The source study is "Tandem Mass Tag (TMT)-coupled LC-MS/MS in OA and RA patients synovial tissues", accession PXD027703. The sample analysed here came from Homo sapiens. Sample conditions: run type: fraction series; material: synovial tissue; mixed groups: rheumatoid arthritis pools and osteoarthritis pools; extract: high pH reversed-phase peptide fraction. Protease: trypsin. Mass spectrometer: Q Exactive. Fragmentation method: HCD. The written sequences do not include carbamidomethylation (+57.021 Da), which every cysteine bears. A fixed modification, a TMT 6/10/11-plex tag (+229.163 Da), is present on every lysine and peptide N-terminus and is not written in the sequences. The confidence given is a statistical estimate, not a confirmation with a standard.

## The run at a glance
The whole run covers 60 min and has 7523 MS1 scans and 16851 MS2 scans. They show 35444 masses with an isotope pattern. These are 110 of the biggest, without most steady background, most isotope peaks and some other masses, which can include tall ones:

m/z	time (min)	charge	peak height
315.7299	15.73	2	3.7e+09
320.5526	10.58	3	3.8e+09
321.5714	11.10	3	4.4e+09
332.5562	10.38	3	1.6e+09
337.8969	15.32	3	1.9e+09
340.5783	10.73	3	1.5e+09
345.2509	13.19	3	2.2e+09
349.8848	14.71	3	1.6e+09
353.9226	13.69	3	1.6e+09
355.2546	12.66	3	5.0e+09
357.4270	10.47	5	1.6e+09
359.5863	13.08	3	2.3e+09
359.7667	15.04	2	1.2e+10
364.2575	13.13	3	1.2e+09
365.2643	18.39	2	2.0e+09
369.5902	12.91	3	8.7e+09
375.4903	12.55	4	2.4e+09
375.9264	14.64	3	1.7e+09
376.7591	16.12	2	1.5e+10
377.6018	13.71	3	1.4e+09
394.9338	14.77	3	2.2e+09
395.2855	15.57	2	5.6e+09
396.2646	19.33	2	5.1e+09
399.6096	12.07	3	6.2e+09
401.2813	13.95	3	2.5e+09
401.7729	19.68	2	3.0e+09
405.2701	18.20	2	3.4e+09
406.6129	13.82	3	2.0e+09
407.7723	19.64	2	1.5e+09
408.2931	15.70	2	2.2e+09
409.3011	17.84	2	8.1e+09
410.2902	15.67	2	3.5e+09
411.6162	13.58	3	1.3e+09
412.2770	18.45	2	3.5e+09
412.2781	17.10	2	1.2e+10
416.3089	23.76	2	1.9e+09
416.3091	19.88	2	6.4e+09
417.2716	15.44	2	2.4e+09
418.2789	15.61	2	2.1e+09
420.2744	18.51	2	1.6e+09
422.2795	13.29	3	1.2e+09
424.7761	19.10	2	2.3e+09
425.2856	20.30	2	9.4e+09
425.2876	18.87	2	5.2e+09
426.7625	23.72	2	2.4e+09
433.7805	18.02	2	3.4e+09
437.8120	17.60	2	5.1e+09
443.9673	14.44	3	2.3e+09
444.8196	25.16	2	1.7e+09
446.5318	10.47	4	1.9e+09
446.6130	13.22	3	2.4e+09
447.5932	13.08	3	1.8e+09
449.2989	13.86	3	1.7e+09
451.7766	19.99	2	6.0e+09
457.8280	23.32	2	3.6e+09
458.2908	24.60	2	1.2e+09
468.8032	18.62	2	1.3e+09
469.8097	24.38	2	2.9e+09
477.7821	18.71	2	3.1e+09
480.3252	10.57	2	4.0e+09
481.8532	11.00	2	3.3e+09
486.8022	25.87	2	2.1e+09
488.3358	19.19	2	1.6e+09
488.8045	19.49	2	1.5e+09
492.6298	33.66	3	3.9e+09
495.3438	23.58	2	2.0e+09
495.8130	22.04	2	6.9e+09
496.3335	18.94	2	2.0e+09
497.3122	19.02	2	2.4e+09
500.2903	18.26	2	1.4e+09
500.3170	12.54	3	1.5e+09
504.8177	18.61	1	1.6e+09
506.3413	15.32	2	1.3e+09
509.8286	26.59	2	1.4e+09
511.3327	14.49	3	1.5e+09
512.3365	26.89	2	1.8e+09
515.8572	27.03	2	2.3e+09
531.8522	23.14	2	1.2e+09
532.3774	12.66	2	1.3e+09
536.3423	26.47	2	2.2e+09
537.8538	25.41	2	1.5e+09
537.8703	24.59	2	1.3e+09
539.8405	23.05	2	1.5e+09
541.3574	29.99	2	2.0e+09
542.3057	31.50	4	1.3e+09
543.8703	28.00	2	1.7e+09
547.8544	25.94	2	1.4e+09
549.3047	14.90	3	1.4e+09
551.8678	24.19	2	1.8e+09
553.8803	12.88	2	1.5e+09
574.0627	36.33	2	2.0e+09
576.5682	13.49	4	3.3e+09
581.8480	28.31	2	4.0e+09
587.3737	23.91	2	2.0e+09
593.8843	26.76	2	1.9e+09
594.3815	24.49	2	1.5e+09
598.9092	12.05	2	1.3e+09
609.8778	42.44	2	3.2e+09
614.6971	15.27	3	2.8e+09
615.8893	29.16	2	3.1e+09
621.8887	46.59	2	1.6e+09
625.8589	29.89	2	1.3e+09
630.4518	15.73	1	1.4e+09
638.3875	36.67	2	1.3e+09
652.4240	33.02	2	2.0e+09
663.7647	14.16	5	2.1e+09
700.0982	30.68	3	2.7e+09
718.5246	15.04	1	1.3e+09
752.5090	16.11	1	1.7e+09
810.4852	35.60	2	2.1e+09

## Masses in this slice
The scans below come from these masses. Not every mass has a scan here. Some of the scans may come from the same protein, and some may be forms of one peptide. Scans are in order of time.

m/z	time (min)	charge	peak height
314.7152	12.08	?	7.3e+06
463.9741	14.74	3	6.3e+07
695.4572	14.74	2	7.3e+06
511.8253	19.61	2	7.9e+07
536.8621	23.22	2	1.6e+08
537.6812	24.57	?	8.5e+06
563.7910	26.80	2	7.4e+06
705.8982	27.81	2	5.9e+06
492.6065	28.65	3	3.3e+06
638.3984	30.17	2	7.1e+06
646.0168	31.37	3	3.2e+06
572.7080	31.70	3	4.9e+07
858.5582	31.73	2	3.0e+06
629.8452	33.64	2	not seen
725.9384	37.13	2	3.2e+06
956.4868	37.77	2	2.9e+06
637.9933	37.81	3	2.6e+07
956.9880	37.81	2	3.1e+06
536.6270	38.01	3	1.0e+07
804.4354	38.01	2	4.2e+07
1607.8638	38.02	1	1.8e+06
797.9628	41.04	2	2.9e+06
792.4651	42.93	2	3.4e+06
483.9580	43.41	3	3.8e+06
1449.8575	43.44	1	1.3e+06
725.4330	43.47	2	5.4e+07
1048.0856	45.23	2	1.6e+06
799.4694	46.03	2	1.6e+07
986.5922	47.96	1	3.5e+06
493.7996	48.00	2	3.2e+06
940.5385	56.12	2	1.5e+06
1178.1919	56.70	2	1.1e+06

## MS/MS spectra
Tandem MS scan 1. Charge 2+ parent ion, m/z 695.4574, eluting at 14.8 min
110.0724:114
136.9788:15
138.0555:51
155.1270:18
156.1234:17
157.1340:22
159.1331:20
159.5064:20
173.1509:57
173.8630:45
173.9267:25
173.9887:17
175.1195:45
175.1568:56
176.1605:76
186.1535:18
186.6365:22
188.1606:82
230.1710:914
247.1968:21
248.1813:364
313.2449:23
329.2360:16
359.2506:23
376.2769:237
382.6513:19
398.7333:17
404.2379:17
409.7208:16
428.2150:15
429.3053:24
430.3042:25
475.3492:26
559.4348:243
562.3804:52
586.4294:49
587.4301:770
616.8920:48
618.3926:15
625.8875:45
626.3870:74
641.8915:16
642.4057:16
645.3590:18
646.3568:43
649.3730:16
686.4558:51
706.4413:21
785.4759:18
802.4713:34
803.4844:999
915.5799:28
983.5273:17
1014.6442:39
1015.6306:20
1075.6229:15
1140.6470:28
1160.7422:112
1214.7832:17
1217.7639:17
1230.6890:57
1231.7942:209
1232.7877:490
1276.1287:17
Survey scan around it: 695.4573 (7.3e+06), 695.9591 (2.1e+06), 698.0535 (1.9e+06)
Peptide matches:
1) KPGSSVK	fairly confident, 90%
Matched peaks:
* 230.1710 = whole tag
* 359.2506 = y1-NH3
* 376.2769 = y1
* 428.2150 = int. PGSSV
* 475.3492 = y2
* 559.4348 = a1
* 562.3804 = y3
* 587.4301 = b1
* 686.4558 = prec-H2O 2+
* 706.4413 = y5
* 785.4759 = y6-H2O
* 803.4844 = y6
* 915.5799 = b5
* 1014.6442 = b6

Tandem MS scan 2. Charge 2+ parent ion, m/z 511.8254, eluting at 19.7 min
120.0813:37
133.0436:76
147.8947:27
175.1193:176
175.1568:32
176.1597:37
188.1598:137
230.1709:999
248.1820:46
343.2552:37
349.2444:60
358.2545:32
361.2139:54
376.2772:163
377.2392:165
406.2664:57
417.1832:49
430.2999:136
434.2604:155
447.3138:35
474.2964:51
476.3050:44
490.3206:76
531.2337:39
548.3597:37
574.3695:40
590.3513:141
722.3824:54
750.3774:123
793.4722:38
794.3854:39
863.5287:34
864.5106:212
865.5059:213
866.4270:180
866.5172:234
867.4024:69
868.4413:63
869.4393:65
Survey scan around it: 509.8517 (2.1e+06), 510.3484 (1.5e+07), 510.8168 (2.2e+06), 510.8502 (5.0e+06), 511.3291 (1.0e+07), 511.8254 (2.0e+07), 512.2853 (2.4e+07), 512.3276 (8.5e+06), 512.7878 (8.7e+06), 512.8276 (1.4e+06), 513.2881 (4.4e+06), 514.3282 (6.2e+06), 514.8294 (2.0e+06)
Peptide matches: no confident match

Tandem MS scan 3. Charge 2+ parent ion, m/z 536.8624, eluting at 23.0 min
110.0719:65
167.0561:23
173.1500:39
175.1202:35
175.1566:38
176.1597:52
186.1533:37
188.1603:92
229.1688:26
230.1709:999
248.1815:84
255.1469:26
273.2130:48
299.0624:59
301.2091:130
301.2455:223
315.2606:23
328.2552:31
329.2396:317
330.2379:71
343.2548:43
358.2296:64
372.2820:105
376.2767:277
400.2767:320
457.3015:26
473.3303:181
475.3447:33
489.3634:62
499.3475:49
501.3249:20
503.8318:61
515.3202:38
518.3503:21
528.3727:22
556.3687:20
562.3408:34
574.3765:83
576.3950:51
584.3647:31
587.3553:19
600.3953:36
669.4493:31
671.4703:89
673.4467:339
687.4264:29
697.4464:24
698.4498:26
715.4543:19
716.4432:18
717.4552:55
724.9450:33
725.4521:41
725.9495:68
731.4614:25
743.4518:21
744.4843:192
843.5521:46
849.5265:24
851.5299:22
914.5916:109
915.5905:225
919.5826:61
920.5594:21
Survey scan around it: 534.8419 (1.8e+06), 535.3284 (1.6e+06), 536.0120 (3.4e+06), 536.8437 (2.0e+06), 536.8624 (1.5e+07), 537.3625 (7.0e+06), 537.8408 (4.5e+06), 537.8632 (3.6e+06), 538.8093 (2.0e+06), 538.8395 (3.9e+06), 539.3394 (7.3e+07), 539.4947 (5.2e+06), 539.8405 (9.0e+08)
Peptide matches: unknown

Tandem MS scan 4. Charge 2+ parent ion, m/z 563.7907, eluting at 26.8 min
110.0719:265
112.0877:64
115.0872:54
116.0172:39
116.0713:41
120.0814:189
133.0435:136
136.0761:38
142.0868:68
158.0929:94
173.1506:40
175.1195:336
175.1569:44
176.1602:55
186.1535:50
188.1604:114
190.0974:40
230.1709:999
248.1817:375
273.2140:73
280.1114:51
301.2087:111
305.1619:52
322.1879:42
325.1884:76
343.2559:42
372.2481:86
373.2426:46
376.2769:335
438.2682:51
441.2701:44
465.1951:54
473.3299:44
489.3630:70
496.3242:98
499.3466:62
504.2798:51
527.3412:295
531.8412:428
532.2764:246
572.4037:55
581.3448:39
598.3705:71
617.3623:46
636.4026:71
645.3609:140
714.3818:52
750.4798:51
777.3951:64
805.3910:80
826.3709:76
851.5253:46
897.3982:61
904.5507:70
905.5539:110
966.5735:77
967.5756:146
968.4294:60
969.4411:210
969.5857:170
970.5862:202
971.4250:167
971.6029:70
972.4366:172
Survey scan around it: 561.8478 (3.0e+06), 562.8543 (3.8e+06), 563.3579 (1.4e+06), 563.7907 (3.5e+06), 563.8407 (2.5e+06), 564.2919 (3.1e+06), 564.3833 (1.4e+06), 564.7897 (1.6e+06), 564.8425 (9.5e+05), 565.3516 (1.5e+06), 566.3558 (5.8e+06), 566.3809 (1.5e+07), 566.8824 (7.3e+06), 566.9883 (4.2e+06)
Peptide matches:
1) AACLCFR	confident, 99%
Matched peaks:
* 112.0877 = imm(R-NH3)
* 120.0814 = imm(F)
* 133.0435 = imm(C(cam))
* 158.0929 = y1-NH3
* 175.1195 = y1
* 230.1709 = whole tag
* 273.2140 = a1
* 301.2087 = b1
* 305.1619 = y2-NH3
* 322.1879 = y2
* 372.2481 = b2
* 465.1951 = y3-NH3
* 504.2798 = a3
* 532.2764 = b3
* 617.3623 = a4
* 645.3609 = b4
* 777.3951 = a5
* 805.3910 = b5
* 826.3709 = y6

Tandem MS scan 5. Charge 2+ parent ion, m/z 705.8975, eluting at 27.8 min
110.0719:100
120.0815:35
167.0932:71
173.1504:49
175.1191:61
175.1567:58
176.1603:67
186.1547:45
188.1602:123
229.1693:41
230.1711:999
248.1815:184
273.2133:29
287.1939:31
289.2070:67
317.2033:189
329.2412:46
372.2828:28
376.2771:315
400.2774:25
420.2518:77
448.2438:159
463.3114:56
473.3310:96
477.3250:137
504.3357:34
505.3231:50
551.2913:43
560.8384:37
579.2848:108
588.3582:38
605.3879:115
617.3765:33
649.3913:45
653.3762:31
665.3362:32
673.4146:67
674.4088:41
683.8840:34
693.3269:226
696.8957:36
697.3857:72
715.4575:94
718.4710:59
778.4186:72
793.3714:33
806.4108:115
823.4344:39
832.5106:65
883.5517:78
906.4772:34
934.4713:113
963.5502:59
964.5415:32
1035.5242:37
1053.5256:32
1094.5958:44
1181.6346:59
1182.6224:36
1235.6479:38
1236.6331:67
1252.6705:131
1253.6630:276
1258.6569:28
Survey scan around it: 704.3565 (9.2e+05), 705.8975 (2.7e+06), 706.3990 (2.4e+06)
Peptide matches:
1) SMMNLQTK	confident, 99%
Matched peaks:
* 230.1711 = whole tag
* 289.2070 = a1
* 317.2033 = b1
* 376.2771 = y1
* 420.2518 = a2
* 448.2438 = b2
* 477.3250 = y2
* 551.2913 = a3
* 579.2848 = b3
* 588.3582 = y3-NH3
* 605.3879 = y3
* 665.3362 = a4
* 693.3269 = b4
* 696.8957 = prec-H2O 2+
* 697.3857 = prec-NH3 2+
* 718.4710 = y4
* 778.4186 = a5
* 806.4108 = b5
* 832.5106 = y5
* 906.4772 = a6
* 934.4713 = b6
* 963.5502 = y6
* 1035.5242 = b7
* 1094.5958 = y7

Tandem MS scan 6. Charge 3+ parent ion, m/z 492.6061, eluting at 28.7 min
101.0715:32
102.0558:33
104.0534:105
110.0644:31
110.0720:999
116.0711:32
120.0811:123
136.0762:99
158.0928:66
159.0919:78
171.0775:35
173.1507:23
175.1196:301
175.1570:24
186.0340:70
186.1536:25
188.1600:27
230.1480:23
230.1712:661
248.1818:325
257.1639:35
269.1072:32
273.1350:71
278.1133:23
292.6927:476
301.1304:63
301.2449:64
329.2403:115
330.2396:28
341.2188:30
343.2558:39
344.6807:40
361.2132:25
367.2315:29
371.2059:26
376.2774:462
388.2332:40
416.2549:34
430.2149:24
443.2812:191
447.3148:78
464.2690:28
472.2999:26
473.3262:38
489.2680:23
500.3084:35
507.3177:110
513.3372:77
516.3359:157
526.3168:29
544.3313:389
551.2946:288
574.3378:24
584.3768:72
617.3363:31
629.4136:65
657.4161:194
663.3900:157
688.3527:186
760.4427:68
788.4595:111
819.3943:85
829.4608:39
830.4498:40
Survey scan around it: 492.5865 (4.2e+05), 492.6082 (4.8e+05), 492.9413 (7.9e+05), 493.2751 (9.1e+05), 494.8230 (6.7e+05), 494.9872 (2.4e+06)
Peptide matches:
1) VNTLMHYNVR	confident, 99%
Matched peaks:
* 104.0534 = imm(M)
* 110.0720 = imm(H)
* 136.0762 = imm(Y)
* 158.0928 = y1-NH3
* 175.1196 = y1
* 230.1712 = whole tag
* 257.1639 = y2-NH3
* 269.1072 = int. MH
* 273.1350 = int. HY-CO
* 278.1133 = int. YN
* 301.1304 = int. HY
* 301.2449 = a1
* 329.2403 = b1
* 344.6807 = y5 2+
* 371.2059 = y3-NH3
* 388.2332 = y3
* 443.2812 = b2
* 516.3359 = a3
* 526.3168 = b3-H2O
* 544.3313 = b3
* 551.2946 = y4
* 657.4161 = b4
* 688.3527 = y5
* 788.4595 = b5
* 819.3943 = y6

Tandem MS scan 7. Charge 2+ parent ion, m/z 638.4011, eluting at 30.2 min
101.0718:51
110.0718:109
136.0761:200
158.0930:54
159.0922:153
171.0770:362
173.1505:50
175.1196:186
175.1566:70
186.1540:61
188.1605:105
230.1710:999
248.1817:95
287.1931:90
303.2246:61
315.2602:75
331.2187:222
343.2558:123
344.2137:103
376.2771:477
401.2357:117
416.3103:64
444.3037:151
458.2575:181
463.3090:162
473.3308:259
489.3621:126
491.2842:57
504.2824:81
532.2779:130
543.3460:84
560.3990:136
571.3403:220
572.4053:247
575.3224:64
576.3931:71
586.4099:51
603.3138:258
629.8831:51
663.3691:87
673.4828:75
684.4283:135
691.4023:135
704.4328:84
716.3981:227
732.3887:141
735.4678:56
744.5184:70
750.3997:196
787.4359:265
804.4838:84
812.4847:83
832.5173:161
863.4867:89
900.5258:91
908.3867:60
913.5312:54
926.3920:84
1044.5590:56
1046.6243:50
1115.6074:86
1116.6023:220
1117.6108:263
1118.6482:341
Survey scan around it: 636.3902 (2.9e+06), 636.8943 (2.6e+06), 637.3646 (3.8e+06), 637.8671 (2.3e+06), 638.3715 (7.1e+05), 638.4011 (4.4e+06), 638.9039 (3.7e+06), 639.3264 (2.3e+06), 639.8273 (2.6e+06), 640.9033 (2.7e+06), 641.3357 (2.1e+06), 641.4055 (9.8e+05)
Peptide matches:
1) GNMALAIK	confident, 99%
Matched peaks:
* 230.1710 = whole tag
* 287.1931 = b1
* 376.2771 = y1
* 401.2357 = b2
* 489.3621 = y2
* 504.2824 = a3
* 532.2779 = b3
* 560.3990 = y3
* 575.3224 = a4
* 603.3138 = b4
* 629.8831 = prec-NH3 2+
* 673.4828 = y4
* 716.3981 = b5
* 744.5184 = y5
* 787.4359 = b6
* 900.5258 = b7
Probable co-eluting peptide: NNIIQTWR [z=2] - y1 175.1196, b2 458.2575, b3 571.3403, b4 684.4283, b5 812.4847, b6 913.5312

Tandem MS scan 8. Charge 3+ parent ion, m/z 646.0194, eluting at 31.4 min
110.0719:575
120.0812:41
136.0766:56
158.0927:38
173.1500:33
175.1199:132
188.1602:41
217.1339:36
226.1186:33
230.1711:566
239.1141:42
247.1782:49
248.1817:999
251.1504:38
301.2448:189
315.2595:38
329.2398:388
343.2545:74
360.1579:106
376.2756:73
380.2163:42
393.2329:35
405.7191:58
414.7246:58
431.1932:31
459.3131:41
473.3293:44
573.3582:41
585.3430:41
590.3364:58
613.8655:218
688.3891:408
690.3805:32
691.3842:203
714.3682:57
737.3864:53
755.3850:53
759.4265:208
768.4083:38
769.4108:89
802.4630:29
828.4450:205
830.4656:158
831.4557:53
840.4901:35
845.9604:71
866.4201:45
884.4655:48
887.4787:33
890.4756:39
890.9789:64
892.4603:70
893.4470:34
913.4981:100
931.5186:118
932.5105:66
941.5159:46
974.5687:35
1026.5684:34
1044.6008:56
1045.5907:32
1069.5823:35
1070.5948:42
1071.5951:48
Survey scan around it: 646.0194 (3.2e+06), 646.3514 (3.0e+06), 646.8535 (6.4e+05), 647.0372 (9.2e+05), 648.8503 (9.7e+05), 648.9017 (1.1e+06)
Peptide matches: none found

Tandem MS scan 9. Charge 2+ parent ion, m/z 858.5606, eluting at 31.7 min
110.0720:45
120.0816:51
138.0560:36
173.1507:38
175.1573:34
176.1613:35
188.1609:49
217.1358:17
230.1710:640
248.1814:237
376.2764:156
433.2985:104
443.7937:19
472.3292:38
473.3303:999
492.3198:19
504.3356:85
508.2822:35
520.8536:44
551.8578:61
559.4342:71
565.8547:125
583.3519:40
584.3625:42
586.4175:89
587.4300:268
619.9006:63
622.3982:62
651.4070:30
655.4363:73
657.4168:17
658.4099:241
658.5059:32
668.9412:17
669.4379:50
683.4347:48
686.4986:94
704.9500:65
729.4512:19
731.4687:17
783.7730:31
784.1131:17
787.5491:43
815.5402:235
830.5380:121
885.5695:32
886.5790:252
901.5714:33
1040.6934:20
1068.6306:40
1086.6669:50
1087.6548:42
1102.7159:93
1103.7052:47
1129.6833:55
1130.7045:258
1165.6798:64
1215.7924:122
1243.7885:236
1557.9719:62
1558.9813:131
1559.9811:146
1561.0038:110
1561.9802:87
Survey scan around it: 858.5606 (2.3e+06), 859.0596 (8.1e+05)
Peptide matches:
1) KVEAPFIPK	confident, 99%
Matched peaks:
* 120.0816 = imm(F)
* 230.1710 = whole tag
* 376.2764 = y1
* 443.7937 = b4 2+
* 473.3303 = y2
* 492.3198 = b5 2+
* 559.4342 = a1
* 565.8547 = b6 2+
* 586.4175 = y3
* 587.4300 = b1
* 622.3982 = b7 2+
* 658.5059 = a2
* 686.4986 = b2
* 787.5491 = a3
* 815.5402 = b3
* 830.5380 = y5
* 886.5790 = b4
* 901.5714 = y6
* 1129.6833 = y8
* 1130.7045 = b6
* 1215.7924 = a7
* 1243.7885 = b7

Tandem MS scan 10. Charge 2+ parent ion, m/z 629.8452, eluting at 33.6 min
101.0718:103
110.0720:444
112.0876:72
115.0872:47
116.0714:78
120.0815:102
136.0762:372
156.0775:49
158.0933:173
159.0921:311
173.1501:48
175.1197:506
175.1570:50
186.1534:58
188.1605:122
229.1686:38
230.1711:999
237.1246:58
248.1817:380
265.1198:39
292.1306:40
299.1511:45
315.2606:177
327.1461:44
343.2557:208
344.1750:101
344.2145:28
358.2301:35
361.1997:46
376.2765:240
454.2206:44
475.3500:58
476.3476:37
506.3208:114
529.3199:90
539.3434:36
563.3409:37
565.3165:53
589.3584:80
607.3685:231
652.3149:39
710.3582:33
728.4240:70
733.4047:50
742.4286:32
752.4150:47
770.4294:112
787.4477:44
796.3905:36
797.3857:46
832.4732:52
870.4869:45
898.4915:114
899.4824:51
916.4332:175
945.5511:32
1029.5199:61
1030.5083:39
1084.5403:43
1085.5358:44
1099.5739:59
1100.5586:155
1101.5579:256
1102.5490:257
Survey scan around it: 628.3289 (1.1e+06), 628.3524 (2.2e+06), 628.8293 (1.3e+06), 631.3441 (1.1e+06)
Peptide matches:
1) IYTYQWR	confident, 99%
Matched peaks:
* 101.0718 = imm(Q)
* 112.0876 = imm(R-NH3)
* 136.0762 = imm(Y)
* 158.0933 = y1-NH3
* 159.0921 = imm(W)
* 175.1197 = y1
* 230.1711 = whole tag
* 315.2606 = a1
* 343.2557 = b1
* 344.1750 = y2-NH3
* 361.1997 = y2
* 506.3208 = b2
* 589.3584 = b3-H2O
* 607.3685 = b3
* 752.4150 = b4-H2O
* 770.4294 = b4
* 898.4915 = b5
* 916.4332 = y6

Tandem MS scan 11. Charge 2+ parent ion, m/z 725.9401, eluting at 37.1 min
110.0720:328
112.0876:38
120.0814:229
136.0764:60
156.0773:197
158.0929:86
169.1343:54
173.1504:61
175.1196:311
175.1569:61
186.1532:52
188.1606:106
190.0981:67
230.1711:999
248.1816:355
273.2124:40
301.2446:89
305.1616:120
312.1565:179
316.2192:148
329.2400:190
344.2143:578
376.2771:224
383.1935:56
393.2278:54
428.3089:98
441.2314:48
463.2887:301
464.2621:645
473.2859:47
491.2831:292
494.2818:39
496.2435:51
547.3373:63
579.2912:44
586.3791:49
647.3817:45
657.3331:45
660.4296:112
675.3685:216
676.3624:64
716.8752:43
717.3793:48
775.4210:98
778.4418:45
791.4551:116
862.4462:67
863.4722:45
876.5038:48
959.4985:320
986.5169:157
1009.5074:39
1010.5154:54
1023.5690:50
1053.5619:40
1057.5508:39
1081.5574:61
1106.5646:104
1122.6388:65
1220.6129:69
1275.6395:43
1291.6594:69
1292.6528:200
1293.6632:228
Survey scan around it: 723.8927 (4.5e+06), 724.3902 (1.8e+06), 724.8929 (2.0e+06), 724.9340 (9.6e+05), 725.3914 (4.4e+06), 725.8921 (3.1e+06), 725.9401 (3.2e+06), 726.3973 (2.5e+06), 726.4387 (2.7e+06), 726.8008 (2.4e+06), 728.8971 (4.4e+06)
Peptide matches:
1) VVFTDLGNK	fairly confident, 90%
Matched peaks:
* 120.0814 = imm(F)
* 230.1711 = whole tag
* 301.2446 = a1
* 329.2400 = b1
* 376.2771 = y1
* 428.3089 = b2
* 547.3373 = y3
* 660.4296 = y4
* 791.4551 = b5
* 876.5038 = y6
* 1023.5690 = y7
* 1122.6388 = y8
Probable co-eluting peptide: NFPSPVDAAFR [z=2] - y1 175.1196, y3 393.2278, y4 464.2621, b2 491.2831, y5 579.2912, b4 675.3685, y8 862.4462, y9 959.4985, b7 986.5169, b8 1057.5508, y10 1106.5646

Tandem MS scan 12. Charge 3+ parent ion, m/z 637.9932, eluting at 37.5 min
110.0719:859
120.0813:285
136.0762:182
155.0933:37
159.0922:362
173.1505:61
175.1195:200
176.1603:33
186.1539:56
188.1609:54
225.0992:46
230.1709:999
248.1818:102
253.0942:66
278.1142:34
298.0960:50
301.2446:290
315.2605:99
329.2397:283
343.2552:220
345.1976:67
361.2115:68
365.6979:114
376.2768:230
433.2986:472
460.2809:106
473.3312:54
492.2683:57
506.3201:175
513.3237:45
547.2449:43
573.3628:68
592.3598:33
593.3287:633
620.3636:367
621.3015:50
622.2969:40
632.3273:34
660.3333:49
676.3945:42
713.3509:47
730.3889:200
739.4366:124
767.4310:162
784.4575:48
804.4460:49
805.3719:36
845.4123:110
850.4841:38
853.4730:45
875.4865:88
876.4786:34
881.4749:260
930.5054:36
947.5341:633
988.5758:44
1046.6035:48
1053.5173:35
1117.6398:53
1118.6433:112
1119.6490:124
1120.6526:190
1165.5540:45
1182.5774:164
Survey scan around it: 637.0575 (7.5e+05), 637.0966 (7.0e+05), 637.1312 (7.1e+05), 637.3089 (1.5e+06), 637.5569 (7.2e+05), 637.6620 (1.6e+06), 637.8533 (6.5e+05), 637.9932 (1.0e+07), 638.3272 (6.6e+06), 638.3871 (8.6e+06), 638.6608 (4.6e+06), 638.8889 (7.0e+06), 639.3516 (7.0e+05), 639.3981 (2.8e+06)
Peptide matches:
1) LYNFNWDHCGK	confident, 99%
Matched peaks:
* 110.0719 = imm(H)
* 120.0813 = imm(F)
* 136.0762 = imm(Y)
* 159.0922 = imm(W)
* 225.0992 = int. DH-CO
* 230.1709 = whole tag
* 253.0942 = int. DH
* 278.1142 = int. YN
* 298.0960 = int. HC
* 315.2605 = a1
* 343.2552 = b1
* 365.6979 = y4 2+
* 376.2768 = y1
* 433.2986 = y2
* 506.3201 = b2
* 593.3287 = y3
* 620.3636 = b3
* 730.3889 = y4
* 739.4366 = a4
* 767.4310 = b4
* 845.4123 = y5
* 881.4749 = b5
* 1165.5540 = b7-NH3
* 1182.5774 = b7

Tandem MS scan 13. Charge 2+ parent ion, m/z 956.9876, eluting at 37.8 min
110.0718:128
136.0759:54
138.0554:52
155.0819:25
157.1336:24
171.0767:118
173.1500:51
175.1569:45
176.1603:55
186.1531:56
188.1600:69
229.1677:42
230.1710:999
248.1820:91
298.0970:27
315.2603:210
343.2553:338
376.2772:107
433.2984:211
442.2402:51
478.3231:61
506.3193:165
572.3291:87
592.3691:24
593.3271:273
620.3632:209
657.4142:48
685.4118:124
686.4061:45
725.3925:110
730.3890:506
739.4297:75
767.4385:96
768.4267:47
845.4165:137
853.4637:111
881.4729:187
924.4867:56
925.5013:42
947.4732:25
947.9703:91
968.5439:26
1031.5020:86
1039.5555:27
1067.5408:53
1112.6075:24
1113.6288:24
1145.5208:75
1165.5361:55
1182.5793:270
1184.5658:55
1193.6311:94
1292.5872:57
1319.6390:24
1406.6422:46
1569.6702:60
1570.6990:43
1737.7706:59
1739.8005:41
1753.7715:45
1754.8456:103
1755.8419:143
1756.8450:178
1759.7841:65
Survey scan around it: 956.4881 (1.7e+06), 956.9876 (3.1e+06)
Peptide matches:
1) LYNFNWDHCGK as its M+1 isotope	confident, 99%
Matched peaks:
* 110.0718 = imm(H)
* 136.0759 = imm(Y)
* 230.1710 = whole tag
* 298.0970 = int. HC
* 315.2603 = a1
* 343.2553 = b1
* 376.2772 = y1
* 433.2984 = y2
* 478.3231 = a2
* 506.3193 = b2
* 592.3691 = a3
* 593.3271 = y3
* 620.3632 = b3
* 730.3890 = y4
* 767.4385 = b4
* 845.4165 = y5
* 881.4729 = b5
* 947.4732 = prec-H2O 2+
* 947.9703 = prec-NH3 2+
* 1031.5020 = y6
* 1182.5793 = b7
* 1319.6390 = b8
* 1406.6422 = y9

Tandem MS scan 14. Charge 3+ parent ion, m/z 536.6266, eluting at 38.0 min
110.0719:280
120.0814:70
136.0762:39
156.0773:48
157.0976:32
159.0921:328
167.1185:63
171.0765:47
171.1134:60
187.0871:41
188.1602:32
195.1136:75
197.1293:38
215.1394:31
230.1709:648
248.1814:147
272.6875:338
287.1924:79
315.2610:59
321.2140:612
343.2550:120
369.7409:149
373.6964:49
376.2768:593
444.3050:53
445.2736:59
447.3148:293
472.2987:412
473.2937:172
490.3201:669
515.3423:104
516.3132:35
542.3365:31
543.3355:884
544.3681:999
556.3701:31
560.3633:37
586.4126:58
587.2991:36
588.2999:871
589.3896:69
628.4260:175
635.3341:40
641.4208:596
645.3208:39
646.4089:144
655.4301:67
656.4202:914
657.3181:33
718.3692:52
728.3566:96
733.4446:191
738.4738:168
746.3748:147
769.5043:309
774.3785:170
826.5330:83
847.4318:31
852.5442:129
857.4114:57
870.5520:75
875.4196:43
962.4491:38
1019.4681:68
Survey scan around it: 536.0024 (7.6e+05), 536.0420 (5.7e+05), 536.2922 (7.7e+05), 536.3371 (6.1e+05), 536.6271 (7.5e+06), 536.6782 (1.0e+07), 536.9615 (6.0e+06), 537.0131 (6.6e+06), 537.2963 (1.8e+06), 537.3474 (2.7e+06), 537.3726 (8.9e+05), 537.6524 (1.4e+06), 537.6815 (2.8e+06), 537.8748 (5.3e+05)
Peptide matches:
1) GWDWTSGVNK	confident, 99%
Matched peaks:
* 159.0921 = imm(W)
* 230.1709 = whole tag
* 287.1924 = b1
* 376.2768 = y1
* 445.2736 = a2
* 473.2937 = y2-NH3
* 490.3201 = y2
* 588.2999 = b3
* 589.3896 = y3
* 646.4089 = y4
* 733.4446 = y5
* 774.3785 = b4
* 847.4318 = a5
* 857.4114 = b5-H2O
* 875.4196 = b5
* 962.4491 = b6
Probable co-eluting peptide: LEAIITPPPAK [z=3] - y2 447.3148, b2 472.2987, b3 543.3355, y3 544.3681, y4 641.4208, b4 656.4202, y5 738.4738, b5 769.5043, b6 870.5520

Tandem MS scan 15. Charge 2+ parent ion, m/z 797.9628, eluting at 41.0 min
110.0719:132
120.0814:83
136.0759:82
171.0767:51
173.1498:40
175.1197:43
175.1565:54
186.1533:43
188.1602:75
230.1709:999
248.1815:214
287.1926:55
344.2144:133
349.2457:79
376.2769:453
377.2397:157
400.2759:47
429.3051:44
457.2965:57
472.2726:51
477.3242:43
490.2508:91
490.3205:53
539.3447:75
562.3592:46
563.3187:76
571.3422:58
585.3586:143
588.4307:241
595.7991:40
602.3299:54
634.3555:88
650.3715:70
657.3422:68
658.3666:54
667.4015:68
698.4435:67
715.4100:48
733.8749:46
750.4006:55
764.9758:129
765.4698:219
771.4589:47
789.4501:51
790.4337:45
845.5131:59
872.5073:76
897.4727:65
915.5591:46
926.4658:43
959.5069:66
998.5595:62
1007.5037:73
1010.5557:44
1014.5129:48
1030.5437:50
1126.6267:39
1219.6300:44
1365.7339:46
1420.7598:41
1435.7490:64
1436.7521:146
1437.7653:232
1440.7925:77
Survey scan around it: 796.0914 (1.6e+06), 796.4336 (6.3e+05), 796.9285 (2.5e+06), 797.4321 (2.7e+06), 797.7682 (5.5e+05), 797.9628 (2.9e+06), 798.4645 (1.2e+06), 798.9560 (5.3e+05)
Peptide matches:
1) NLQLFMENK	fairly confident, 90%
Matched peaks:
* 120.0814 = imm(F)
* 230.1709 = whole tag
* 344.2144 = b1
* 376.2769 = y1
* 429.3051 = a2
* 457.2965 = b2
* 490.3205 = y2
* 585.3586 = b3
* 602.3299 = y3-NH3
* 698.4435 = b4
* 750.4006 = y4
* 789.4501 = prec-NH3 2+
* 845.5131 = b5
* 897.4727 = y5
* 1010.5557 = y6
* 1219.6300 = b8
Probable co-eluting peptide: FWAYEQYK [z=2] - y2 539.3447, b2 563.3187, b3 634.3555, y3 667.4015, b5 926.4658, y5 959.5069, y6 1030.5437

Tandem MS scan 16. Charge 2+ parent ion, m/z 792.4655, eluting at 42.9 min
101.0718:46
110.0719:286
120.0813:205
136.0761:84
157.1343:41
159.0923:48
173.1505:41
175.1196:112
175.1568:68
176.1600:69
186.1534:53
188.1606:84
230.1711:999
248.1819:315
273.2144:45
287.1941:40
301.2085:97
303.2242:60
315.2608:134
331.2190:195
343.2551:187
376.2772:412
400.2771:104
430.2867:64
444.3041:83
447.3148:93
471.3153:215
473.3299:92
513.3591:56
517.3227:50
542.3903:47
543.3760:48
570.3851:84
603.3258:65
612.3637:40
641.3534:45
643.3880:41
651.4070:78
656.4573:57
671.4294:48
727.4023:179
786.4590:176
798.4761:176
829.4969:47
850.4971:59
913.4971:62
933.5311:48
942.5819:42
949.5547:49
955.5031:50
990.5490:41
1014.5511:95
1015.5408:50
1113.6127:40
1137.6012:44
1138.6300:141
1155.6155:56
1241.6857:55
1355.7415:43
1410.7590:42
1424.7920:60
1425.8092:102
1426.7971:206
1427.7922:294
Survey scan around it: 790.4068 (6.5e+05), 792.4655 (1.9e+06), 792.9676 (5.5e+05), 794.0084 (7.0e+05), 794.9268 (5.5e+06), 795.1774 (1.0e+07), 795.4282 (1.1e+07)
Peptide matches:
1) IQVTDFGFAK	tentative, 50%
2) LQVTDFGFAK	tentative, 50%
Matched peaks, taking the likeliest candidate:
* 101.0718 = imm(Q)
* 120.0813 = imm(F)
* 230.1711 = whole tag
* 315.2608 = a1
* 343.2551 = b1
* 376.2772 = y1
* 430.2867 = y2-NH3
* 447.3148 = y2
* 471.3153 = b2
* 542.3903 = a3
* 570.3851 = b3
* 651.4070 = y4
* 671.4294 = b4
* 786.4590 = b5
* 798.4761 = y5
* 913.4971 = y6
* 933.5311 = b6
* 990.5490 = b7
* 1014.5511 = y7
* 1113.6127 = y8
* 1241.6857 = y9

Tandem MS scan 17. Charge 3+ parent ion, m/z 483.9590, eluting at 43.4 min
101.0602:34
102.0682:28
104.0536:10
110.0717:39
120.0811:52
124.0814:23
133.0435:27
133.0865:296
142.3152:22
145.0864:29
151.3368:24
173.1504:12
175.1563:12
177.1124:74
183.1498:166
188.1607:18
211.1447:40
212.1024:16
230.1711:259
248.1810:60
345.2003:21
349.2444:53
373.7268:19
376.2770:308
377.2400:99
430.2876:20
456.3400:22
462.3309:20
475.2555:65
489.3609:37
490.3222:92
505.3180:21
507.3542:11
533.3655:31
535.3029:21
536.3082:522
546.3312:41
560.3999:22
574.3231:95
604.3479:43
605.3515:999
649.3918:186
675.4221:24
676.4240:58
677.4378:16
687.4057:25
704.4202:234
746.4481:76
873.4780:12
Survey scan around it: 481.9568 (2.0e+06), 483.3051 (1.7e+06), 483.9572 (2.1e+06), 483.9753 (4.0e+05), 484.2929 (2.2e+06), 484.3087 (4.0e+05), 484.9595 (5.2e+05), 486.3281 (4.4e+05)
Peptide matches:
1) FLDVPLCK	confident, 99%
Matched peaks:
* 120.0811 = imm(F)
* 133.0435 = imm(C(cam))
* 183.1498 = int. PL-CO
* 211.1447 = int. PL
* 230.1711 = whole tag
* 349.2444 = a1
* 373.7268 = y4 2+
* 376.2770 = y1
* 377.2400 = b1
* 462.3309 = a2
* 490.3222 = b2
* 536.3082 = y2
* 605.3515 = b3
* 649.3918 = y3
* 676.4240 = a4
* 704.4202 = b4
* 746.4481 = y4

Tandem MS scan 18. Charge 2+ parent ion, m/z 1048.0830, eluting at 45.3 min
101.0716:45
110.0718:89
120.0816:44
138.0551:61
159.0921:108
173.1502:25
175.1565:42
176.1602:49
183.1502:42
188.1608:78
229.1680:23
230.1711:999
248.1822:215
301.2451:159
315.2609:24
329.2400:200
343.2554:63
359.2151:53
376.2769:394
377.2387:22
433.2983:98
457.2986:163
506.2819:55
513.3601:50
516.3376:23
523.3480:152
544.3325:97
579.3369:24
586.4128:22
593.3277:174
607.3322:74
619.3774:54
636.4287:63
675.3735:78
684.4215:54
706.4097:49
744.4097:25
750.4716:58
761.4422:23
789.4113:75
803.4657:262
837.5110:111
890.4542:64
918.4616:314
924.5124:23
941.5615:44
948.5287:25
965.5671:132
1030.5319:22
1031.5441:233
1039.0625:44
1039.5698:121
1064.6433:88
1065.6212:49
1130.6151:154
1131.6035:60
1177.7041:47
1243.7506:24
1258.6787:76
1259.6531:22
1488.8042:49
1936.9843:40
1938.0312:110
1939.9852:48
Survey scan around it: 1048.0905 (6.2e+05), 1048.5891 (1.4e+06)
Peptide matches:
1) VQSMNEIVQSNLFK	fairly confident, 90%
Matched peaks:
* 101.0716 = imm(Q)
* 120.0816 = imm(F)
* 230.1711 = whole tag
* 301.2451 = a1
* 329.2400 = b1
* 376.2769 = y1
* 457.2986 = b2
* 516.3376 = a3
* 523.3480 = y2
* 544.3325 = b3
* 636.4287 = y3
* 675.3735 = b4
* 750.4716 = y4
* 789.4113 = b5
* 837.5110 = y5
* 918.4616 = b6
* 948.5287 = y6-NH3
* 965.5671 = y6
* 1031.5441 = b7
* 1039.5698 = prec-NH3 2+
* 1064.6433 = y7
* 1130.6151 = b8
* 1177.7041 = y8
* 1258.6787 = b9

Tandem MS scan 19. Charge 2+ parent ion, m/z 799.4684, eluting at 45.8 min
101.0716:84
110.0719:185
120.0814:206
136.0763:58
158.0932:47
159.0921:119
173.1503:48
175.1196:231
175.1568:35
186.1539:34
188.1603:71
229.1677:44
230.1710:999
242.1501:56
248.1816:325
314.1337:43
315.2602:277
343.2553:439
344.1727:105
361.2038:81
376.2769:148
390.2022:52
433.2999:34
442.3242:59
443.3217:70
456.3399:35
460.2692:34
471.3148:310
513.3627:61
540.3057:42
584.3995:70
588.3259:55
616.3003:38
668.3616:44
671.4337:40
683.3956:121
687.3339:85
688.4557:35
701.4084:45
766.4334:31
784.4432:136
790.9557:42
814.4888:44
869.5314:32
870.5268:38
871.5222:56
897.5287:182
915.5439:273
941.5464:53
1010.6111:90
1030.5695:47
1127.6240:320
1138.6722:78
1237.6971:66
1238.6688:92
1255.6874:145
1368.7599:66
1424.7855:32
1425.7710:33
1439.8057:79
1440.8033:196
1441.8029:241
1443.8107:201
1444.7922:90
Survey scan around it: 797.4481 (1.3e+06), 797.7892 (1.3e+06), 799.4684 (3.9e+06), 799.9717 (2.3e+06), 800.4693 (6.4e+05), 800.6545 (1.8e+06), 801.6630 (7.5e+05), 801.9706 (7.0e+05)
Peptide matches:
1) IQPDTIIQVWR	confident, 99%
Matched peaks:
* 101.0716 = imm(Q)
* 158.0932 = y1-NH3
* 159.0921 = imm(W)
* 175.1196 = y1
* 230.1710 = whole tag
* 242.1501 = int. IQ
* 314.1337 = int. PDT
* 315.2602 = a1
* 343.2553 = b1
* 344.1727 = y2-NH3
* 361.2038 = y2
* 443.3217 = a2
* 460.2692 = y3
* 471.3148 = b2
* 540.3057 = int. PDTII
* 588.3259 = y4
* 668.3616 = int. PDTIIQ
* 683.3956 = b4
* 701.4084 = y5
* 766.4334 = b5-H2O
* 784.4432 = b5
* 790.9557 = prec-NH3 2+
* 814.4888 = y6
* 869.5314 = a6
* 897.5287 = b6
* 915.5439 = y7
* 1010.6111 = b7
* 1030.5695 = y8
* 1127.6240 = y9
* 1138.6722 = b8
* 1255.6874 = y10

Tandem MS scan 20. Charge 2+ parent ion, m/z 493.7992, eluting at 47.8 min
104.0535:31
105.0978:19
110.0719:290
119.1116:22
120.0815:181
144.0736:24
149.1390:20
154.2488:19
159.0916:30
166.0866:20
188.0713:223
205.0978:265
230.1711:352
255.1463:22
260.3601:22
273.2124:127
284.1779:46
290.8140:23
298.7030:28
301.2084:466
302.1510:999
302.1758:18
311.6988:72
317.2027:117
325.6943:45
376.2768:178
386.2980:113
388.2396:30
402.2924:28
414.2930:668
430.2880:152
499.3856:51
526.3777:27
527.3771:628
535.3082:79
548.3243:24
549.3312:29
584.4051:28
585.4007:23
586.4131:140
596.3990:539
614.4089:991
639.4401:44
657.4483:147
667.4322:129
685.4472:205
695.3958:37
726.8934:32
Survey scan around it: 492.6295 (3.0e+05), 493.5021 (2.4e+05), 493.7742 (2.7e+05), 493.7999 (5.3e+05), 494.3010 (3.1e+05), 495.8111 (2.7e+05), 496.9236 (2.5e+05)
Peptide matches:
1) ALLSAPW	confident, 99%
Matched peaks:
* 159.0916 = imm(W)
* 205.0978 = y1
* 230.1711 = whole tag
* 273.2124 = a1
* 301.2084 = b1
* 302.1510 = y2
* 386.2980 = a2
* 414.2930 = b2
* 499.3856 = a3
* 527.3771 = b3
* 586.4131 = a4
* 596.3990 = b4-H2O
* 614.4089 = b4
* 657.4483 = a5
* 667.4322 = b5-H2O
* 685.4472 = b5

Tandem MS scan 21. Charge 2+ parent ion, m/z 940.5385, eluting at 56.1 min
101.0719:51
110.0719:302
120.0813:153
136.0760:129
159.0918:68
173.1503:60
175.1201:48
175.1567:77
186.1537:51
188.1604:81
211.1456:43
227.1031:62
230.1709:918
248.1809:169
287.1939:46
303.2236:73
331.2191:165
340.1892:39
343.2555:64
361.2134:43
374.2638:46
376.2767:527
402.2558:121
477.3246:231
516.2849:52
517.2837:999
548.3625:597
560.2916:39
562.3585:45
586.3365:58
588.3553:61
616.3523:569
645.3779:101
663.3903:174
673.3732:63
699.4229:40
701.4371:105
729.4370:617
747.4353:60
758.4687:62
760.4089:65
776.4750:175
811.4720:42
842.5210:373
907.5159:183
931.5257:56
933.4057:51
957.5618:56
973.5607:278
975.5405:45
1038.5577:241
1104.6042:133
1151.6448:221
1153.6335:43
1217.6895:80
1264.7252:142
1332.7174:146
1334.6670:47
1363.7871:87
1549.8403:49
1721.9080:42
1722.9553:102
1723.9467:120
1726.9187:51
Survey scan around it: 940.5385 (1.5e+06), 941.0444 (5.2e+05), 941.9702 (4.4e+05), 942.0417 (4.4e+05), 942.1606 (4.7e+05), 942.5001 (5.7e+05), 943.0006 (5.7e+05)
Peptide matches:
1) TADVIIMMLDATK	confident, 99%
Matched peaks:
* 230.1709 = whole tag
* 303.2236 = a1
* 331.2191 = b1
* 374.2638 = a2
* 376.2767 = y1
* 402.2558 = b2
* 477.3246 = y2
* 517.2837 = b3
* 548.3625 = y3
* 588.3553 = a4
* 616.3523 = b4
* 645.3779 = y4-H2O
* 663.3903 = y4
* 701.4371 = a5
* 729.4370 = b5
* 758.4687 = y5-H2O
* 776.4750 = y5
* 842.5210 = b6
* 907.5159 = y6
* 931.5257 = prec-H2O 2+
* 973.5607 = b7
* 1038.5577 = y7
* 1104.6042 = b8
* 1151.6448 = y8
* 1217.6895 = b9
* 1264.7252 = y9
* 1332.7174 = b10
* 1363.7871 = y10

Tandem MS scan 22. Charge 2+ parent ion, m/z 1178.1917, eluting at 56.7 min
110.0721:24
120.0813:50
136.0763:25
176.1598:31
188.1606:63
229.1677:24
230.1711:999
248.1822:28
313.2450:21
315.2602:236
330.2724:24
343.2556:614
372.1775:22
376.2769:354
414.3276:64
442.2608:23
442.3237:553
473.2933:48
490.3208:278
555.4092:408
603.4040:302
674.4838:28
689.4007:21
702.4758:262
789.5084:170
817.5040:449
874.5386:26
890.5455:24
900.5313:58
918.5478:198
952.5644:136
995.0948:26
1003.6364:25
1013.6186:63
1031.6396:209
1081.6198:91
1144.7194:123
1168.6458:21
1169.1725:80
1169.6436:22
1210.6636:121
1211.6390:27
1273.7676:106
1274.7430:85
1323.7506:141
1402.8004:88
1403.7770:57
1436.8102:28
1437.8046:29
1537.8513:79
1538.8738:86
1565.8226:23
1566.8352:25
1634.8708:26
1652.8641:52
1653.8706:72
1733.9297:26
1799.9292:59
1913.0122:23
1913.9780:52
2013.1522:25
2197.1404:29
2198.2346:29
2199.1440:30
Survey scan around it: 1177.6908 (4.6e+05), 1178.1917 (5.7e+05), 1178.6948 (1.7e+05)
Peptide matches:
1) IVLFDTLLEEYSVLNK as its M+1 isotope	confident, 99%
Matched peaks:
* 120.0813 = imm(F)
* 136.0763 = imm(Y)
* 230.1711 = whole tag
* 315.2602 = a1
* 343.2556 = b1
* 372.1775 = int. LEE
* 376.2769 = y1
* 414.3276 = a2
* 442.3237 = b2
* 473.2933 = y2-NH3
* 490.3208 = y2
* 555.4092 = b3
* 603.4040 = y3
* 674.4838 = a4
* 702.4758 = b4
* 789.5084 = y5
* 817.5040 = b5
* 900.5313 = b6-H2O
* 918.5478 = b6
* 952.5644 = y6
* 1003.6364 = a7
* 1013.6186 = b7-H2O
* 1031.6396 = b7
* 1081.6198 = y7
* 1144.7194 = b8
* 1169.1725 = prec-NH3 2+
* 1210.6636 = y8
* 1273.7676 = b9
* 1323.7506 = y9
* 1402.8004 = b10
* 1436.8102 = y10
* 1437.8046 = y10 13C
* 1537.8513 = y11
* 1634.8708 = b12-H2O
* 1652.8641 = y12
* 1653.8706 = y12 13C
* 1733.9297 = b13-H2O
* 1799.9292 = y13
* 1913.0122 = y14

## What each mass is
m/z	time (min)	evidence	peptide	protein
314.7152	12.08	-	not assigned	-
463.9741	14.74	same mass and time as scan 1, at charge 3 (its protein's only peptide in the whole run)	KPGSSVK	IGHV1-69D (or a close relative) (rests on one peptide)
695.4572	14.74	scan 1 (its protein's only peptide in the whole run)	KPGSSVK	IGHV1-69D (or a close relative) (rests on one peptide)
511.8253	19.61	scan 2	not assigned	-
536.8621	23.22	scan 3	not assigned	-
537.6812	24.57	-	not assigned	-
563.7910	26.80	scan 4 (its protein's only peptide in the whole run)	AACLCFR	NUDT3 (or a close relative) (rests on one peptide)
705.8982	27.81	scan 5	SMMNLQTK	TOP1
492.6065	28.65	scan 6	VNTLMHYNVR	PLXNB2
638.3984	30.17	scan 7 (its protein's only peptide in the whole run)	GNMALAIK	HSDL2 (rests on one peptide)
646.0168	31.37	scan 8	not assigned	-
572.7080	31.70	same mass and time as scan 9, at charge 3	KVEAPFIPK	PRKACA (or a close relative)
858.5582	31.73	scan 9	KVEAPFIPK	PRKACA (or a close relative)
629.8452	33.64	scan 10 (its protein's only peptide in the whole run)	IYTYQWR	NID1 (rests on one peptide)
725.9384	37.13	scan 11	VVFTDLGNK	DOCK2
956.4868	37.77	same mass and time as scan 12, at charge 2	LYNFNWDHCGK	FOLR2 (or a close relative)
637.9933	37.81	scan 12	LYNFNWDHCGK	FOLR2 (or a close relative)
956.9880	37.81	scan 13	LYNFNWDHCGK as its M+1 isotope	FOLR2 (or a close relative)
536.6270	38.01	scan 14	GWDWTSGVNK	FOLR2
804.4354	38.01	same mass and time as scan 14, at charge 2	GWDWTSGVNK	FOLR2
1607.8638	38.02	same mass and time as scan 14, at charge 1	GWDWTSGVNK	FOLR2
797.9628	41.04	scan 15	NLQLFMENK	TOP1 (or a close relative)
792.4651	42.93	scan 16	IQVTDFGFAK (I or L uncertain)	PRKACA (or a close relative)
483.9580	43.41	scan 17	FLDVPLCK	FOLR2
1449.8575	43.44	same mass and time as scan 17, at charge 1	FLDVPLCK	FOLR2
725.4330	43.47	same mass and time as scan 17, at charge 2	FLDVPLCK	FOLR2
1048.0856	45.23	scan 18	VQSMNEIVQSNLFK	DOCK2
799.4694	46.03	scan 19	IQPDTIIQVWR	HEXA
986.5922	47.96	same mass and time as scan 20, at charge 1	ALLSAPW	HEXA
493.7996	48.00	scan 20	ALLSAPW	HEXA
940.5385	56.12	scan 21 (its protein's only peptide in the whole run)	TADVIIMMLDATK	DRG2 (rests on one peptide)
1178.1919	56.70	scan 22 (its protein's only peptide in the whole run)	IVLFDTLLEEYSVLNK as its M+1 isotope	ZMPSTE24 (rests on one peptide)

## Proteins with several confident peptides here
- Scans 5 and 15: 2 peptides of DNA topoisomerase 1 (TOP1, P11387). These scans cover residues 550-558 and 643-650 of its 765 residues. 1 of the peptides could also come from a close relative.
- Scans 9 and 16: 2 peptides of cAMP-dependent protein kinase catalytic subunit alpha (PRKACA, P17612). These scans cover residues 181-190 and 310-318 of its 351 residues. Each could also come from a close relative.
- Scans 11 and 18: 2 peptides of Dedicator of cytokinesis protein 2 (DOCK2, Q92608). These scans cover residues 278-286 and 836-849 of its 1830 residues.
- Scans 12, 13, 14 and 17: 3 peptides of Folate receptor beta (FOLR2, P14207). These scans cover residues 75-85, 123-130 and 153-162 of its 255 residues. 1 of the peptides could also come from a close relative.
- Scans 19 and 20: 2 peptides of Beta-hexosaminidase subunit alpha (HEXA, P06865). These scans cover residues 383-393 and 414-420 of its 529 residues.